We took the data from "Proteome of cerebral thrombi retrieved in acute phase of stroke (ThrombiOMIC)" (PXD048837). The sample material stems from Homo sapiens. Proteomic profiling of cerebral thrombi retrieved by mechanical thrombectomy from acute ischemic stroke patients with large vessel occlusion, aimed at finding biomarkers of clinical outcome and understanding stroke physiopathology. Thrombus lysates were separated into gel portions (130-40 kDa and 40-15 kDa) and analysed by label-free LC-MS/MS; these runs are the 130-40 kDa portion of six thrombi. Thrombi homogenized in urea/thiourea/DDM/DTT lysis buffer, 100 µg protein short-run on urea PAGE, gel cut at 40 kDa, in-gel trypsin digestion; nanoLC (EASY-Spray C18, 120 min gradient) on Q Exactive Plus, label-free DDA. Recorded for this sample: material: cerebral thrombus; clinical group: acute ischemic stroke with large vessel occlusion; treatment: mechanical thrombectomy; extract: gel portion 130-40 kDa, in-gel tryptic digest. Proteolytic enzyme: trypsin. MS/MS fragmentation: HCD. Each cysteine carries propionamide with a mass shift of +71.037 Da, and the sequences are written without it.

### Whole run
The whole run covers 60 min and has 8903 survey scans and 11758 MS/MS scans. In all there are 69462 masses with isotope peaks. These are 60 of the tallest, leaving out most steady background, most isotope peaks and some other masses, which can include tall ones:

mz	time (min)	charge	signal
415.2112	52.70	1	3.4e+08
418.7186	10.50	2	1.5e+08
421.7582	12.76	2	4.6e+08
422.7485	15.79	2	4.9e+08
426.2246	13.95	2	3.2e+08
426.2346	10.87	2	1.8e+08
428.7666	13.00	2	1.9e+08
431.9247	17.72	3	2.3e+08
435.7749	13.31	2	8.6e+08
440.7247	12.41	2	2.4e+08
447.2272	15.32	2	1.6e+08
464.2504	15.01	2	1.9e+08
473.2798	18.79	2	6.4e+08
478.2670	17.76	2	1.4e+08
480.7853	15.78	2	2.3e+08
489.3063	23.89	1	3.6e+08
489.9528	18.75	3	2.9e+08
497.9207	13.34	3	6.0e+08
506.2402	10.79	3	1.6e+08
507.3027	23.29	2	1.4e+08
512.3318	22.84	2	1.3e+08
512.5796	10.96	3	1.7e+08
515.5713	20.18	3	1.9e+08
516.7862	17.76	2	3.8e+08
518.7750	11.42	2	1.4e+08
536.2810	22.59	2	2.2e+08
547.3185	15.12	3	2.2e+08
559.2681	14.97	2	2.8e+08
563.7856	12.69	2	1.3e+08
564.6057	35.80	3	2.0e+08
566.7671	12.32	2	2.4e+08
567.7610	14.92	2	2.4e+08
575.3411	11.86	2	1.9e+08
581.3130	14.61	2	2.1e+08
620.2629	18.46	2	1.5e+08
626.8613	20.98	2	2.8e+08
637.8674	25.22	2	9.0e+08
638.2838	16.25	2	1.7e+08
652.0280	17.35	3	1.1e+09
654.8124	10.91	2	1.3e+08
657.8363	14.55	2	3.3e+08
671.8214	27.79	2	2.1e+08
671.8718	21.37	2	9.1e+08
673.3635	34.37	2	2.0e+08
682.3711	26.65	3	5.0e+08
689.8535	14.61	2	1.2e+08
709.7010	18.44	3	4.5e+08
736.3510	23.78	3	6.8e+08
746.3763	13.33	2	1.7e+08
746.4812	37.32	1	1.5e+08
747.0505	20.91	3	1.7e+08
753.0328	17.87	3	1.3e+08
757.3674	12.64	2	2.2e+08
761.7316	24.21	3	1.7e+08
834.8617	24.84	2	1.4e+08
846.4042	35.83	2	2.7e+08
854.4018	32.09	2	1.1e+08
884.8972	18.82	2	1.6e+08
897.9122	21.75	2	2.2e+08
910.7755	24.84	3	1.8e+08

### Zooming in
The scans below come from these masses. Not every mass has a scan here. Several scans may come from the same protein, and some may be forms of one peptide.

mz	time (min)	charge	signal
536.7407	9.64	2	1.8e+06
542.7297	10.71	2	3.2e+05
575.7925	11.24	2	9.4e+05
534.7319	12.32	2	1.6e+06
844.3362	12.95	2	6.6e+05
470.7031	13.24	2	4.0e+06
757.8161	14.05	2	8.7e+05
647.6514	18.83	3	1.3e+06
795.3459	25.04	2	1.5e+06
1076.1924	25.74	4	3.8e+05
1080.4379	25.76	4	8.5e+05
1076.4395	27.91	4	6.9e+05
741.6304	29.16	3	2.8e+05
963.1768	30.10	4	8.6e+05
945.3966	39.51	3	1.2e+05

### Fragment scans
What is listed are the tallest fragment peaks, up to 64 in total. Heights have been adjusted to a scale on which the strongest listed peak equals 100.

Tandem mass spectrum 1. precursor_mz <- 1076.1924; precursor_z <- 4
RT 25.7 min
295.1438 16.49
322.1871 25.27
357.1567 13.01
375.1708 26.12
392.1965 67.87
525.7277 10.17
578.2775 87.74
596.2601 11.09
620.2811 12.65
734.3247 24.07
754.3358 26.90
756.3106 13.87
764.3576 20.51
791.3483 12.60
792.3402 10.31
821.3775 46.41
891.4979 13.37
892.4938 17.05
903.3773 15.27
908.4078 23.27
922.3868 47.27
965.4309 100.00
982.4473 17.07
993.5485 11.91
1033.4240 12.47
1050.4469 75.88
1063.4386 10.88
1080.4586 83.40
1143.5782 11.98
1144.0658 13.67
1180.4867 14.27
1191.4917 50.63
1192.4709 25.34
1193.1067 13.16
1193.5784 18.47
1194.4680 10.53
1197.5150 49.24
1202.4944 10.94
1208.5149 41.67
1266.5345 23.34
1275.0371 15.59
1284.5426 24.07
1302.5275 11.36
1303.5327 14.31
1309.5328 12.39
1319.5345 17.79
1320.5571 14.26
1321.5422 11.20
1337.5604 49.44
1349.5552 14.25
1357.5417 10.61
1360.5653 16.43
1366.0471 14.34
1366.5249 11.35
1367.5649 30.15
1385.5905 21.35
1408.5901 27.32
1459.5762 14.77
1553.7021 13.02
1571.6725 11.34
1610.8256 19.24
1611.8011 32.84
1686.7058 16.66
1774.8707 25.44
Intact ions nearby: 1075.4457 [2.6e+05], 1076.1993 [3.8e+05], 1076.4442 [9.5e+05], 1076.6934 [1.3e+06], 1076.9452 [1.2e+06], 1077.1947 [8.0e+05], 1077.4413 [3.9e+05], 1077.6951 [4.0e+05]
Assignment: FFTSHNGMQFSTWDNDNDKFEGNCAEQDGSGWWMNK
Estimated confidence: 0.99
Next best: none found
Protein: Fibrinogen gamma chain (FGG, P02679)
Explained peaks:
295.1438 → b2
375.1708 → y3-NH3
392.1965 → y3
525.7277 → b9 2+
578.2775 → y4
620.2811 → b5
734.3247 → b6
764.3576 → y5
791.3483 → b7
821.3775 → y6
908.4078 → y7
922.3868 → b8
965.4309 → y8
1033.4240 → b9-NH3
1050.4469 → b9
1063.4386 → y9-NH3
1080.4586 → y9
1180.4867 → b10-NH3
1191.4917 → y10-NH3
1197.5150 → b10
1208.5149 → y10
1266.5345 → b11-H2O
1275.0371 → b21 2+
1284.5426 → b11
1303.5327 → b22 2+
1319.5345 → y11-H2O
1337.5604 → y11
1357.5417 → y23-NH3 2+
1360.5653 → b23 2+
1366.0471 → y23 2+
1385.5905 → b12
1408.5901 → y12
1571.6725 → b13
1686.7058 → b14

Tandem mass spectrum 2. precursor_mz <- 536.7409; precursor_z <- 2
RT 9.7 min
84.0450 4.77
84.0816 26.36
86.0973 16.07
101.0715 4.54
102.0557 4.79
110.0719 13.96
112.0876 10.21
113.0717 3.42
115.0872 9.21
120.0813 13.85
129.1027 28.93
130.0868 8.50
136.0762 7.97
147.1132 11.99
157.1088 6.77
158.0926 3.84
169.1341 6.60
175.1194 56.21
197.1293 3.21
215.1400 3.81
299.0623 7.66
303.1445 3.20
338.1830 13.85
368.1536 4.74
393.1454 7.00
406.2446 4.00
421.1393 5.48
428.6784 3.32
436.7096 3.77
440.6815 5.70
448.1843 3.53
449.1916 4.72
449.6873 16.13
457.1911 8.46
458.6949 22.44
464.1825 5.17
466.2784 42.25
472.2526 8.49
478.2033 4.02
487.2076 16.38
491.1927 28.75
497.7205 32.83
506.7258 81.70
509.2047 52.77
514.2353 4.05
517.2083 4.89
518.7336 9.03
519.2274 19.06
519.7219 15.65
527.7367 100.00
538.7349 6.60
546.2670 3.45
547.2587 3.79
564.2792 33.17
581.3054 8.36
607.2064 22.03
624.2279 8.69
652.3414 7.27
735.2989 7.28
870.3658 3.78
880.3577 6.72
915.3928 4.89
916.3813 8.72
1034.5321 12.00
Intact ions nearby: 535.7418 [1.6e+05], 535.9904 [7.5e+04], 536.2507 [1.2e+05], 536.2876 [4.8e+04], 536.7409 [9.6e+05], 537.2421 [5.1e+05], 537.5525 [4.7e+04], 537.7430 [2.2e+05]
Assignment: VGPEADKYR with a calcium ion in place of two protons (+37.947 Da) (unlocalised)
Estimated confidence: 0.90
Next best: none found
Protein: Fibrinogen gamma chain (FGG, P02679)
Explained peaks:
84.0816 → K-NH3 immonium
112.0876 → R-NH3 immonium
129.1027 → a2
136.0762 → Y immonium
157.1088 → y1-H2O
158.0926 → y1-NH3
175.1194 → y1
338.1830 → y2
368.1536 → b7 2+
393.1454 → a4
421.1393 → b4
440.6815 → b8-H2O 2+
449.6873 → b8 2+
458.6949 → y7 2+
466.2784 → y3
478.2033 → y8-H2O 2+
487.2076 → y8 2+
527.7367 → parent-H2O 2+
564.2792 → y4-NH3
581.3054 → y4
607.2064 → b6
652.3414 → y5
735.2989 → b7
880.3577 → b8-H2O
916.3813 → y7

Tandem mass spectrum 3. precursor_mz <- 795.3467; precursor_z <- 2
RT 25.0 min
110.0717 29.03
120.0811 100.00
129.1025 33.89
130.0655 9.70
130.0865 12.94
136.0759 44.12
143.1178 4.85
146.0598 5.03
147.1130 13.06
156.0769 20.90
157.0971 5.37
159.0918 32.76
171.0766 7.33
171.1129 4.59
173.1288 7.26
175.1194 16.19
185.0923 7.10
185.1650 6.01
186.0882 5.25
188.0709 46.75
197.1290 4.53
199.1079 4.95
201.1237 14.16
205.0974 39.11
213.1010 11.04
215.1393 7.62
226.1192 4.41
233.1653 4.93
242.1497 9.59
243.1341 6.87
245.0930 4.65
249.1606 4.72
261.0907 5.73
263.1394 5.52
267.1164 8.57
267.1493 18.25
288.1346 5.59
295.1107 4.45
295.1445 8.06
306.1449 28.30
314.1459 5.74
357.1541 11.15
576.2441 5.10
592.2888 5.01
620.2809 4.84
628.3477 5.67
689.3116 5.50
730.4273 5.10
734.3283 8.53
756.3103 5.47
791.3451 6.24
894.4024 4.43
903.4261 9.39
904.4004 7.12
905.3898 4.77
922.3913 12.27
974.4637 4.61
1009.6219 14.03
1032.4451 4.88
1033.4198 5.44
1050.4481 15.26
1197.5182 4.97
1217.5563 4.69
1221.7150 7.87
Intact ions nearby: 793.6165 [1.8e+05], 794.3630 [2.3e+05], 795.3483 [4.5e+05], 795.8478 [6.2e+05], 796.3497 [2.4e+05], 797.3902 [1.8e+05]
Compared with scan 1, this peptide measures about 2712.06 Da lighter. The peaks in common include scan 1's b2, b5, b6, b7, b8, b9 and b10.
Assignment: FFTSHNGMQFSTW
Estimated confidence: 0.99
Next best: none found
Protein: Fibrinogen gamma chain (FGG, P02679)
Explained peaks:
110.0717 → H immonium
120.0811 → F immonium
159.0918 → W immonium
205.0974 → y1
267.1493 → a2
288.1346 → y2-H2O
295.1445 → b2
306.1449 → y2
592.2888 → a5
620.2809 → b5
734.3283 → b6
791.3451 → b7
922.3913 → b8
1032.4451 → b9-H2O
1033.4198 → b9-NH3
1050.4481 → b9
1197.5182 → b10

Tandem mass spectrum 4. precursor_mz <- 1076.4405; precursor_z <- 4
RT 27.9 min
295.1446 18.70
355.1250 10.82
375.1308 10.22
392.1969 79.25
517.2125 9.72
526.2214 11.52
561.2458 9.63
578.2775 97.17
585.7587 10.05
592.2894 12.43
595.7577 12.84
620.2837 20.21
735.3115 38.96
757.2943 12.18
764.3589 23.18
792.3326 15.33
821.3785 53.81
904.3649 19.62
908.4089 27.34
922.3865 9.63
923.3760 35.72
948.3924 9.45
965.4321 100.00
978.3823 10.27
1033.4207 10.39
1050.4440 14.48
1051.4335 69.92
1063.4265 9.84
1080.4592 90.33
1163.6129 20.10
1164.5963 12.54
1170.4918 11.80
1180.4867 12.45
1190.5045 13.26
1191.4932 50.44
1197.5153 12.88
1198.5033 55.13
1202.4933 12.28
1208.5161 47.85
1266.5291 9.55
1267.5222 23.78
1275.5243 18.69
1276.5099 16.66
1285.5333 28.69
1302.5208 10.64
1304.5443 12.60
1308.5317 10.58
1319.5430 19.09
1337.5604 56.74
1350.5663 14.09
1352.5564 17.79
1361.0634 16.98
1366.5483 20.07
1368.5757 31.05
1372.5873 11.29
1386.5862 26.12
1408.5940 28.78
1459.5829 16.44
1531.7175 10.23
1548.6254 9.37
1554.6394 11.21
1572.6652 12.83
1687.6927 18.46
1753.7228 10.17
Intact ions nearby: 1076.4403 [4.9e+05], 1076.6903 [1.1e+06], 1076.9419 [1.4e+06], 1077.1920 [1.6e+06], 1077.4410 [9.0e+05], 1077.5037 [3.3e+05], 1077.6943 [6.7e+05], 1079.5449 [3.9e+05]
Against scan 1, the neutral mass is about 0.99 Da heavier. The peaks in common include scan 1's y5, y6, y7, y8, y9, y10, y11 and y12. Moved by the same mass, divided by the ion's charge: that scan's b6 to 735.3115, b7 to 792.3326, b8 to 923.3760, b9 to 1051.4335, b9 2+ to 526.2214.
Assignment: FFTSHN(deam)GMQFSTWDNDNDKFEGNCAEQDGSGWWMNK
Estimated confidence: 0.98
Next best: none found
Protein: Fibrinogen gamma chain (FGG, P02679)
Explained peaks:
295.1446 → b2
392.1969 → y3
517.2125 → b9-H2O 2+
526.2214 → b9 2+
561.2458 → y4-NH3
578.2775 → y4
592.2894 → a5
595.7577 → y10-H2O 2+
620.2837 → b5
735.3115 → b6
764.3589 → y5
792.3326 → b7
821.3785 → y6
908.4089 → y7
923.3760 → b8
965.4321 → y8
1033.4207 → b9-H2O
1051.4335 → b9
1063.4265 → y9-NH3
1080.4592 → y9
1190.5045 → y10-H2O
1191.4932 → y10-NH3
1198.5033 → b10
1202.4933 → b20-NH3 2+
1208.5161 → y10
1267.5222 → b11-H2O
1275.5243 → b21 2+
1285.5333 → b11
1308.5317 → y22 2+
1319.5430 → y11-H2O
1337.5604 → y11
1361.0634 → b23 2+
1368.5757 → b12-H2O
1386.5862 → b12
1408.5940 → y12
1554.6394 → b13-H2O
1572.6652 → b13
1687.6927 → b14
1753.7228 → y15

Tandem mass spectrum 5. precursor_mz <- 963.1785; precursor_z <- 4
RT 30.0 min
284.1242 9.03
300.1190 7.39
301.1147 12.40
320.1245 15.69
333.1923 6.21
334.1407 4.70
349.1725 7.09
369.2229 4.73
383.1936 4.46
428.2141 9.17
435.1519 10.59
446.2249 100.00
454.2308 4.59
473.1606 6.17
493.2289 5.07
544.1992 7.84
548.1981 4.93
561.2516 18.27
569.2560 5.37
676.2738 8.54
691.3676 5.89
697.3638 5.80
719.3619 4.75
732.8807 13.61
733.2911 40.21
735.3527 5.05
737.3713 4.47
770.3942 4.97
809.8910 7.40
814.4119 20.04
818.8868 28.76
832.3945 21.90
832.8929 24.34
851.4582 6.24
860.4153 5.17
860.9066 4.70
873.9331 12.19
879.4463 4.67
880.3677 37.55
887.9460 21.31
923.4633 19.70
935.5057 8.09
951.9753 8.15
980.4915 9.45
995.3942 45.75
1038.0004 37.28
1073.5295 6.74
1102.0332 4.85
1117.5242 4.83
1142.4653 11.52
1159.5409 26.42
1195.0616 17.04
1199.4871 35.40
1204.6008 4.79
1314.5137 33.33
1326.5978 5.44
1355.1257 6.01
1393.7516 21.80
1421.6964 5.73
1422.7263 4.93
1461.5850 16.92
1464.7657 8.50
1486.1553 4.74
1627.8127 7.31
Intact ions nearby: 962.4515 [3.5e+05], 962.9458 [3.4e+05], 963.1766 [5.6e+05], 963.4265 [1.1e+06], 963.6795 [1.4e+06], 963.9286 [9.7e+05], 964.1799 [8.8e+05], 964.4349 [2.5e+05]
Assignment: VGPEADKYRLTYAYFAGGDAGDAFDGFDFGDDPSDK
Estimated confidence: 0.99
Next best: none found
Protein: Fibrinogen gamma chain (FGG, P02679)
Explained peaks:
284.1242 → int(GPE)
300.1190 → int(DPS)
301.1147 → int(AGGD)
320.1245 → int(FDG)
334.1407 → int(DAF)
349.1725 → y3
383.1936 → b4
428.2141 → y4-H2O
435.1519 → int(DGFD)
446.2249 → y4
454.2308 → b5
561.2516 → y5
569.2560 → b6
676.2738 → y6
732.8807 → b13 2+
814.4119 → b14 2+
860.4153 → b8
880.3677 → y8
887.9460 → b15 2+
923.4633 → b16 2+
951.9753 → b17 2+
980.4915 → b18 2+
995.3942 → y9
1038.0004 → b19 2+
1102.0332 → b21 2+
1142.4653 → y10
1159.5409 → b22 2+
1195.0616 → b23 2+
1199.4871 → y11
1314.5137 → y12
1461.5850 → y13
1627.8127 → b14

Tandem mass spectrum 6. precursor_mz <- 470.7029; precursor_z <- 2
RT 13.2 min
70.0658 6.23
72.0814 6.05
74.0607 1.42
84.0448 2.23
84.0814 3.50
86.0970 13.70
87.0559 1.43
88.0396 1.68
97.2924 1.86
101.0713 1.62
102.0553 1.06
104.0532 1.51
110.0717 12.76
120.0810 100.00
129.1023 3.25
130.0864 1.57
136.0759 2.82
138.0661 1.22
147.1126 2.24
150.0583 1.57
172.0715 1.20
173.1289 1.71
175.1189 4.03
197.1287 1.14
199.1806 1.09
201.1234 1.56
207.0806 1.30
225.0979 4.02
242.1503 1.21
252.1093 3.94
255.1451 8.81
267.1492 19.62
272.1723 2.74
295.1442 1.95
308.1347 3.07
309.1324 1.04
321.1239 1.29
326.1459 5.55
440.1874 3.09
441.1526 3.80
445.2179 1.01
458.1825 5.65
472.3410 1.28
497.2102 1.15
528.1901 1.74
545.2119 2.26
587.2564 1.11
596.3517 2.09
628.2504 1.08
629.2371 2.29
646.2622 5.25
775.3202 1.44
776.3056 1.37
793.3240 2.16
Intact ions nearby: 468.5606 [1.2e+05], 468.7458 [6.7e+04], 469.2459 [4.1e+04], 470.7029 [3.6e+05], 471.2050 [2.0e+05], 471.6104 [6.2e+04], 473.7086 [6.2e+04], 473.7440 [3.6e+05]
Assignment: FFTSHNGM
Estimated confidence: 0.99
Next best: none found
Protein: Fibrinogen gamma chain (FGG, P02679)
Explained peaks:
74.0607 → T immonium
87.0559 → N immonium
104.0532 → M immonium
110.0717 → H immonium
120.0810 → F immonium
150.0583 → y1
172.0715 → int(NG)
207.0806 → y2
225.0979 → int(SH)
252.1093 → int(HN)
267.1492 → a2
295.1442 → b2
308.1347 → int(TSH-H2O)
309.1324 → int(HNG)
321.1239 → y3
326.1459 → int(TSH)
440.1874 → int(TSHN)
441.1526 → y4-NH3
458.1825 → y4
528.1901 → y5-NH3
545.2119 → y5
628.2504 → y6-H2O
629.2371 → y6-NH3
646.2622 → y6
775.3202 → y7-H2O
776.3056 → y7-NH3
793.3240 → y7

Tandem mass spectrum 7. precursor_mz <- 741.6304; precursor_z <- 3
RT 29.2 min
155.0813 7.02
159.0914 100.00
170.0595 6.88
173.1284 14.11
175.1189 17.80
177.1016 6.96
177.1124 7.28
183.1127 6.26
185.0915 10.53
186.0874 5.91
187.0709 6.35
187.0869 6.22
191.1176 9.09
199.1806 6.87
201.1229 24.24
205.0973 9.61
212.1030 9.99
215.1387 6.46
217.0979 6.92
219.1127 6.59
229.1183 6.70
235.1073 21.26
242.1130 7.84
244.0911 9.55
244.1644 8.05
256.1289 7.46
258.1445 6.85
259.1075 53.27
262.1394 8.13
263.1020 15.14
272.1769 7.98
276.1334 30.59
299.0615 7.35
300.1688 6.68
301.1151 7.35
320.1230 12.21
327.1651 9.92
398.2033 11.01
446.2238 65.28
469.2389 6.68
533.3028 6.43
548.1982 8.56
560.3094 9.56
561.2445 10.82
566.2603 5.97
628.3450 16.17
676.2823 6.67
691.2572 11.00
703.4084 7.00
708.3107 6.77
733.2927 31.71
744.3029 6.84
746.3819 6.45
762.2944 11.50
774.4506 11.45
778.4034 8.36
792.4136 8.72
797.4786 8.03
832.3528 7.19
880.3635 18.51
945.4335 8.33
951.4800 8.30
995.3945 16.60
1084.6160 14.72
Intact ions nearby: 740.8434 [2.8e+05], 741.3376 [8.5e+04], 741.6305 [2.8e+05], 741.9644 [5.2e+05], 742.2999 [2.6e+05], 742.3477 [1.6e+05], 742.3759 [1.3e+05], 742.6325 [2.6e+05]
Against scan 5, this peptide measures about 1626.82 Da lighter. Shared peaks include that scan's y4, y5, y6, y8 and y9.
Assignment: FAGGDAGDAFDGFDFGDDPSDK
Estimated confidence: 0.99
Next best: none found
Protein: Fibrinogen gamma chain (FGG, P02679)
Explained peaks:
186.0874 → int(AGG)
191.1176 → a2
219.1127 → b2
244.0911 → int(GDA)
262.1394 → y2
276.1334 → b3
301.1151 → int(AGGD)
320.1230 → int(FDG)
446.2238 → y4
561.2445 → y5
676.2823 → y6
691.2572 → b8
733.2927 → y7
744.3029 → b9-H2O
762.2944 → b9
880.3635 → y8
995.3945 → y9

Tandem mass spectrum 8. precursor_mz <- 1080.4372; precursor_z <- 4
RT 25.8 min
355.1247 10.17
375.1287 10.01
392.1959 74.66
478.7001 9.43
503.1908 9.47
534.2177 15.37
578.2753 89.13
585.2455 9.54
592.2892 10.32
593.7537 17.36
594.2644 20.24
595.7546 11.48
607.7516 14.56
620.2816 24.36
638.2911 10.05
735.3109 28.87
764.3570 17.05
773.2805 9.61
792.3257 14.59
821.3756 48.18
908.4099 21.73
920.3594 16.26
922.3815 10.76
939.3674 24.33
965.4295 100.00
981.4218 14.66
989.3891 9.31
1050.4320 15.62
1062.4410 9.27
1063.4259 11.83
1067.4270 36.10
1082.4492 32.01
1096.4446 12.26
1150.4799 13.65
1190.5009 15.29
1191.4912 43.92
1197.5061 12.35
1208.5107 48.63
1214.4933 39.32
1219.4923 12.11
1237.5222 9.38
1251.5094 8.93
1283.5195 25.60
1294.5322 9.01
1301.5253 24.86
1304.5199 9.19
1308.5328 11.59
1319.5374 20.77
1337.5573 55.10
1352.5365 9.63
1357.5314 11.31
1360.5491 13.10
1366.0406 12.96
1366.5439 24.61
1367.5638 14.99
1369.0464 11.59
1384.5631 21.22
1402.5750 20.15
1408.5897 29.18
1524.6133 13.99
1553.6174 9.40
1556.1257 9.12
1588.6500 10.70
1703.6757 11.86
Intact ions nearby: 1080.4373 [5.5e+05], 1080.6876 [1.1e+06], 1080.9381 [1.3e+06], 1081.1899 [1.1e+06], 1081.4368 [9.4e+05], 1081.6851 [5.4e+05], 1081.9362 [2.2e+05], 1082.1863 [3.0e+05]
Relative to scan 4, this peptide measures about 15.99 Da heavier. Shared peaks include scan 4's y5, y6, y7, y8, y10, y11, y12 and y22 2+. Moved by the same mass, divided by the ion's charge: that scan's b8 to 939.3674, b9 to 1067.4270, b9 2+ to 534.2177, b10 to 1214.4933, b11 to 1301.5253.
Assignment: FFTSHN(deam)GM(ox)QFSTWDNDNDKFEGNCAEQDGSGWWMNK
Estimated confidence: 0.98
Next best: none found
Protein: Fibrinogen gamma chain (FGG, P02679)
Explained peaks:
392.1959 → y3
503.1908 → int(CAEQ)
534.2177 → b9 2+
578.2753 → y4
592.2892 → a5
595.7546 → y10-H2O 2+
607.7516 → b10 2+
620.2816 → b5
735.3109 → b6
764.3570 → y5
792.3257 → b7
821.3756 → y6
908.4099 → y7
939.3674 → b8
965.4295 → y8
1062.4410 → y9-H2O
1063.4259 → y9-NH3
1067.4270 → b9
1190.5009 → y10-H2O
1191.4912 → y10-NH3
1208.5107 → y10
1214.4933 → b10
1237.5222 → b11-CH4SO
1251.5094 → y21 2+
1283.5195 → b21 2+
1301.5253 → b11
1308.5328 → y22 2+
1319.5374 → y11-H2O
1337.5573 → y11
1357.5314 → y23-NH3 2+
1360.5491 → b23-NH3 2+
1366.0406 → y23 2+
1366.5439 → y23 2+ iso1
1369.0464 → b23 2+
1384.5631 → b12-H2O
1402.5750 → b12
1408.5897 → y12
1556.1257 → b26 2+
1588.6500 → b13
1703.6757 → b14

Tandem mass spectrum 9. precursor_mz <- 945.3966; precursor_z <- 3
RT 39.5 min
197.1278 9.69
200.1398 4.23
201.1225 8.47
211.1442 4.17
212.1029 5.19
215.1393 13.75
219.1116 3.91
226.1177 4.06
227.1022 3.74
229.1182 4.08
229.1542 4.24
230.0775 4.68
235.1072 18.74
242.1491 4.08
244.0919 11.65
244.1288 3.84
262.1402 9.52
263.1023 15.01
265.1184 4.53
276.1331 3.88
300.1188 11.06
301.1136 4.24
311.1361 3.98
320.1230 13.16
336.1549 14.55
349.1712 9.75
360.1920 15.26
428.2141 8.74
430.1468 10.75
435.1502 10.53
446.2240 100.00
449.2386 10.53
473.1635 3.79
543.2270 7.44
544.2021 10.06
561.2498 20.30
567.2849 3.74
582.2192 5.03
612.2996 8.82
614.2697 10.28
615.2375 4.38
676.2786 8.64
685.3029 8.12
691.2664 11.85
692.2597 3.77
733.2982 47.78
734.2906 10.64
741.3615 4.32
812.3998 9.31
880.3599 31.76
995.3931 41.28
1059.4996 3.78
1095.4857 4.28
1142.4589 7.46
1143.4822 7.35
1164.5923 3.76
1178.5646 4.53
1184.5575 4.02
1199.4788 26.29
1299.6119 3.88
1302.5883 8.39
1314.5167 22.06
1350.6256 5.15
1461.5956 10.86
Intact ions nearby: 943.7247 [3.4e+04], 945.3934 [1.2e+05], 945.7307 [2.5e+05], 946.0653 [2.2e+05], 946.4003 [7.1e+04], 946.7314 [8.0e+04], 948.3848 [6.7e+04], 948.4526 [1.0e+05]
Against scan 7, the neutral mass is about 611.30 Da heavier. The peaks in common include that scan's y2, y4, y5, y6, y7, y8 and y9.
Assignment: LTYAYFAGGDAGDAFDGFDFGDDPSDK
Estimated confidence: 0.99
Next best: none found
Protein: Fibrinogen gamma chain (FGG, P02679)
Explained peaks:
197.1278 → b2-H2O
215.1393 → b2
219.1116 → int(FA)
230.0775 → int(GGD)
235.1072 → int(YA)
244.0919 → int(GDA)
244.1288 → y2-H2O
262.1402 → y2
263.1023 → int(FD)
265.1184 → int(TY)
276.1331 → int(FAG)
300.1188 → int(DPS)
301.1136 → int(AGGD)
311.1361 → int(YF)
320.1230 → int(FDG)
336.1549 → int(TYA)
349.1712 → y3
360.1920 → b3-H2O
428.2141 → y4-H2O
435.1502 → int(DGFD)
446.2240 → y4
449.2386 → b4
561.2498 → y5
612.2996 → b5
676.2786 → y6
733.2982 → y7
741.3615 → b6-H2O
812.3998 → b7-H2O
880.3599 → y8
995.3931 → y9
1142.4589 → y10
1199.4788 → y11
1314.5167 → y12
1461.5956 → y13

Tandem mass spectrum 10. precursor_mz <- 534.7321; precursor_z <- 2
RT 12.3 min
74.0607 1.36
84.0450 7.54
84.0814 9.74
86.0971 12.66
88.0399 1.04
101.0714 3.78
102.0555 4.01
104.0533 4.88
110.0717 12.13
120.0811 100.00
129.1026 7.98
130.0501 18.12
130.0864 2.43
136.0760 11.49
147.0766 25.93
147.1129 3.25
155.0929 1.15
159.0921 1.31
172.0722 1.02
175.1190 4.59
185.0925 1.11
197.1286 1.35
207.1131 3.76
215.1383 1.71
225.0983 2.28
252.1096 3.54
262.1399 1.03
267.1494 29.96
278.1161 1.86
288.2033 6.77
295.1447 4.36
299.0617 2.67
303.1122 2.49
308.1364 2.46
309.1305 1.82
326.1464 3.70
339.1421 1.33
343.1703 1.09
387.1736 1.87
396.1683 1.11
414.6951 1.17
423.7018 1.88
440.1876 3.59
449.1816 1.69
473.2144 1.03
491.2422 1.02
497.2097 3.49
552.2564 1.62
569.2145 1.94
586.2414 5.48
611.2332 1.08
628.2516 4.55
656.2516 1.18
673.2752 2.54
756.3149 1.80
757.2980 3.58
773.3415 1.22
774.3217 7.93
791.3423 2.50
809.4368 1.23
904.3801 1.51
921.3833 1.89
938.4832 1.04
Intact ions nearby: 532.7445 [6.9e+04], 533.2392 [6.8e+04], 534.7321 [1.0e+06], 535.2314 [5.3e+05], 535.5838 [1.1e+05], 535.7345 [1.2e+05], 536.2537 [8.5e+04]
Relative to scan 6, this peptide measures about 128.06 Da heavier. The peaks in common include that scan's b2. Moved by the same mass: that scan's y1 to 278.1161 (y2 here), y3 to 449.1816 (y4 here), y4 to 586.2414 (y5 here), y5 to 673.2752 (y6 here), y6 to 774.3217 (y7 here).
Assignment: FFTSHNGMQ
Estimated confidence: 0.99
Next best: none found
Protein: Fibrinogen gamma chain (FGG, P02679)
Explained peaks:
74.0607 → T immonium
84.0450 → Q-NH3 immonium
101.0714 → Q immonium
104.0533 → M immonium
110.0717 → H immonium
120.0811 → F immonium
130.0501 → y1-NH3
147.0766 → y1
172.0722 → int(NG)
225.0983 → int(SH)
252.1096 → int(HN)
267.1494 → a2
278.1161 → y2
295.1447 → b2
303.1122 → int(NGM)
308.1364 → int(TSH-H2O)
309.1305 → int(HNG)
326.1464 → int(TSH)
339.1421 → int(SHN)
387.1736 → b7-H2O 2+
440.1876 → int(TSHN)
449.1816 → y4
473.2144 → int(FTSH)
569.2145 → y5-NH3
586.2414 → y5
656.2516 → y6-NH3
673.2752 → y6
756.3149 → y7-H2O
757.2980 → y7-NH3
773.3415 → b7-H2O
774.3217 → y7
791.3423 → b7
904.3801 → b8-H2O
921.3833 → y8

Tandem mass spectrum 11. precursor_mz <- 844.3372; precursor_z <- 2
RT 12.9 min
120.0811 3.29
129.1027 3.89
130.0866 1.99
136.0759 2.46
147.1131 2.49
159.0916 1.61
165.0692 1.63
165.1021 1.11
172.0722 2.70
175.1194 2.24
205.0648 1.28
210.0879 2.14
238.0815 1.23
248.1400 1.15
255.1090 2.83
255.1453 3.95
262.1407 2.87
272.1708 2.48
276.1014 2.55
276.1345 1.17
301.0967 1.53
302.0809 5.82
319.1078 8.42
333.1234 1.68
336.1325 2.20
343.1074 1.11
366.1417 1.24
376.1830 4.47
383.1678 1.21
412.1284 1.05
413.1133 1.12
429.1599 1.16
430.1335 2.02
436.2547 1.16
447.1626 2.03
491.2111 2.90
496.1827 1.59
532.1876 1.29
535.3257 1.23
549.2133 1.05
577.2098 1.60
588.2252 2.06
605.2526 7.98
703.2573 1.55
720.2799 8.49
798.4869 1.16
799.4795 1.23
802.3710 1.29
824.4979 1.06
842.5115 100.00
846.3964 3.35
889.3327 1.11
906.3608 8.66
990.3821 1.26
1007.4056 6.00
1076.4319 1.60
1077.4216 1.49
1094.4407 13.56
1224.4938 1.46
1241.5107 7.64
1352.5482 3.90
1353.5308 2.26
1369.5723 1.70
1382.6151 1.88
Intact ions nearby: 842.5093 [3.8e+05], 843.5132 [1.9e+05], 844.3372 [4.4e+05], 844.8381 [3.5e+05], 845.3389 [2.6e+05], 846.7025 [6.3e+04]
Assignment: NGM(ox)QFSTWDNDNDK
Estimated confidence: 0.99
Next best: none found
Protein: Fibrinogen gamma chain (FGG, P02679)
Explained peaks:
120.0811 → F immonium
129.1027 → y1-H2O
130.0866 → y1-NH3
147.1131 → y1
159.0916 → W immonium
172.0722 → b2
205.0648 → int(GM(ox))
248.1400 → int(QF-CO)
255.1090 → b3-CH4SO
262.1407 → y2
276.1014 → int(M(ox)Q)
276.1345 → int(QF)
301.0967 → b3-H2O
302.0809 → b3-NH3
319.1078 → b3
333.1234 → int(GM(ox)Q)
376.1830 → y3
383.1678 → b4-CH4SO
429.1599 → b4-H2O
447.1626 → b4
491.2111 → y4
577.2098 → b5-NH3
588.2252 → y5-NH3
605.2526 → y5
703.2573 → y6-NH3
720.2799 → y6
889.3327 → y7-NH3
906.3608 → y7
990.3821 → y8-NH3
1007.4056 → y8
1076.4319 → y9-H2O
1077.4216 → y9-NH3
1094.4407 → y9
1224.4938 → y10-NH3
1241.5107 → y10
1352.5482 → y11-NH3
1369.5723 → y11

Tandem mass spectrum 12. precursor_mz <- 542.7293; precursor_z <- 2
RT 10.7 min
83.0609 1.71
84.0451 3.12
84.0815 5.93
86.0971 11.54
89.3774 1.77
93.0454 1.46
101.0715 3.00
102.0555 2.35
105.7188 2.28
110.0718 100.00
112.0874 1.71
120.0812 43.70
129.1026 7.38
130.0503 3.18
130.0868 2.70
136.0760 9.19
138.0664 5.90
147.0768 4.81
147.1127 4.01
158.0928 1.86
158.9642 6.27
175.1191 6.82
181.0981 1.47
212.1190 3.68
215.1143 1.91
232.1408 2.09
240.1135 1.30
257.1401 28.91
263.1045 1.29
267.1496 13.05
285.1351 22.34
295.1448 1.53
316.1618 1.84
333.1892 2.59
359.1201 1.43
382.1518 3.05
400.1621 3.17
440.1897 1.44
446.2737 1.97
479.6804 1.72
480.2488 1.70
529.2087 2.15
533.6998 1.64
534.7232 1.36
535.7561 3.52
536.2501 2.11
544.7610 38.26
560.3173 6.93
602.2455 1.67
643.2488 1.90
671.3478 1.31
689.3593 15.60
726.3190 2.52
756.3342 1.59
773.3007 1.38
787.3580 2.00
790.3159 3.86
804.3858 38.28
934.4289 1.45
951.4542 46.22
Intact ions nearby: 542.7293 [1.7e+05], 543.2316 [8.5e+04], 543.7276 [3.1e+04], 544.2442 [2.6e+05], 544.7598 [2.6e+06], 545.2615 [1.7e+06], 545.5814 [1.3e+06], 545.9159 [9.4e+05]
Assignment: unknown

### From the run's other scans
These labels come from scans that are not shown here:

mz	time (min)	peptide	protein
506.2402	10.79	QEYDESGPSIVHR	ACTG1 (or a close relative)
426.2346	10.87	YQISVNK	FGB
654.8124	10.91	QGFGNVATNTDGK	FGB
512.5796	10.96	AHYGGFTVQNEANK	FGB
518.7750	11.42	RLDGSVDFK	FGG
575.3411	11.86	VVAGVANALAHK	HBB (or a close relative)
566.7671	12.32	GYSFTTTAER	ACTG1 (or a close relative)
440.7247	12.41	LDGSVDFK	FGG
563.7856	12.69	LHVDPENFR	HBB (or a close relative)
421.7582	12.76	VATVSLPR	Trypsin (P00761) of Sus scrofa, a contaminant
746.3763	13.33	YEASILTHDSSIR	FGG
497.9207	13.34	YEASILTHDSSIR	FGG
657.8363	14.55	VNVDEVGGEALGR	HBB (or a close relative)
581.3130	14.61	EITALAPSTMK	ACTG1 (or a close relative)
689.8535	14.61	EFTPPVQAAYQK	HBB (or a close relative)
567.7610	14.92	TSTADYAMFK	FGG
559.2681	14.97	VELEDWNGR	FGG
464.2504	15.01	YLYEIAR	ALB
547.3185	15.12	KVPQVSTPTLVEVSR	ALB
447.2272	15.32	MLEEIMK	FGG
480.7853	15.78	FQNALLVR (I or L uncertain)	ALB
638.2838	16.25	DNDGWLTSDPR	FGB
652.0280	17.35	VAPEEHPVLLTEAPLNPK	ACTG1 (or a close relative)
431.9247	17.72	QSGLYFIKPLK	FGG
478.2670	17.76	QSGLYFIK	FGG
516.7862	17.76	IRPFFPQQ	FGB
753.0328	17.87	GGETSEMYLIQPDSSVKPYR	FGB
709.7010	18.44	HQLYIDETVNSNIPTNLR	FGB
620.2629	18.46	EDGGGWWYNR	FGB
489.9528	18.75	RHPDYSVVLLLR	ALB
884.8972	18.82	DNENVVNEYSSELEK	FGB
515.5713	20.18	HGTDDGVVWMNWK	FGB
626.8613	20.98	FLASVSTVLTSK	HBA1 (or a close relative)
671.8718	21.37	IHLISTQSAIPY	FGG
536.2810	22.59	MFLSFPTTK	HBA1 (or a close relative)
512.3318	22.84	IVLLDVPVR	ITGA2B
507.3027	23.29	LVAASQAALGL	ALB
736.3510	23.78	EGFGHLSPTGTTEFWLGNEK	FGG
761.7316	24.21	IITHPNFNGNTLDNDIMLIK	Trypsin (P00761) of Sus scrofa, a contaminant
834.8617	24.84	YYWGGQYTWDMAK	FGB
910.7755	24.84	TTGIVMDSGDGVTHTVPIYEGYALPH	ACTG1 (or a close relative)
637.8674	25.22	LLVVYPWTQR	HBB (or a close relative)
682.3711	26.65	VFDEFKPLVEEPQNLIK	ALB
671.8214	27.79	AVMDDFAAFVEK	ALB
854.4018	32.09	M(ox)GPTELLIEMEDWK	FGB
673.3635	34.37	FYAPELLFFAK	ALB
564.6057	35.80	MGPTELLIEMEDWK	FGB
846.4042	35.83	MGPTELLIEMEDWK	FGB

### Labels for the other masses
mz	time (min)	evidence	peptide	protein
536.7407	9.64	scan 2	VGPEADKYR with a calcium ion in place of two protons (+37.947 Da); the site is not settled	FGG
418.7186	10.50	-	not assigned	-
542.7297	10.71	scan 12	not assigned	-
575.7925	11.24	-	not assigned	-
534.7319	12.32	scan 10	FFTSHNGMQ	FGG
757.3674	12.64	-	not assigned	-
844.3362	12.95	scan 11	NGM(ox)QFSTWDNDNDK	FGG
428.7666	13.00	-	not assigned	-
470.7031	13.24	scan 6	FFTSHNGM	FGG
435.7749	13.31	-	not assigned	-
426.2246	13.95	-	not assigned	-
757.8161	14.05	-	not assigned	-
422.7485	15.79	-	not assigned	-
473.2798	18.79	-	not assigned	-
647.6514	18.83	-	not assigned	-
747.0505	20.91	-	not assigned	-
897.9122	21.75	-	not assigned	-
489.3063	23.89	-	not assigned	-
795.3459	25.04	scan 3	FFTSHNGMQFSTW	FGG
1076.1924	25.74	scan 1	FFTSHNGMQFSTWDNDNDKFEGNCAEQDGSGWWMNK	FGG
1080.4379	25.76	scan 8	FFTSHN(deam)GM(ox)QFSTWDNDNDKFEGNCAEQDGSGWWMNK	FGG
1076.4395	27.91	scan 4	FFTSHN(deam)GMQFSTWDNDNDKFEGNCAEQDGSGWWMNK	FGG
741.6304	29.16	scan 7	FAGGDAGDAFDGFDFGDDPSDK	FGG
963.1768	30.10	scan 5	VGPEADKYRLTYAYFAGGDAGDAFDGFDFGDDPSDK	FGG
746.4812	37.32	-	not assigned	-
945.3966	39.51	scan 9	LTYAYFAGGDAGDAFDGFDFGDDPSDK	FGG
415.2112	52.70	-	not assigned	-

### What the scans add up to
- Scans 1, 2, 3, 4, 5, 6, 7, 8, 9, 10 and 11: 9 peptides of Fibrinogen gamma chain (FGG, P02679). These scans cover residues 293-364 of its 453 residues.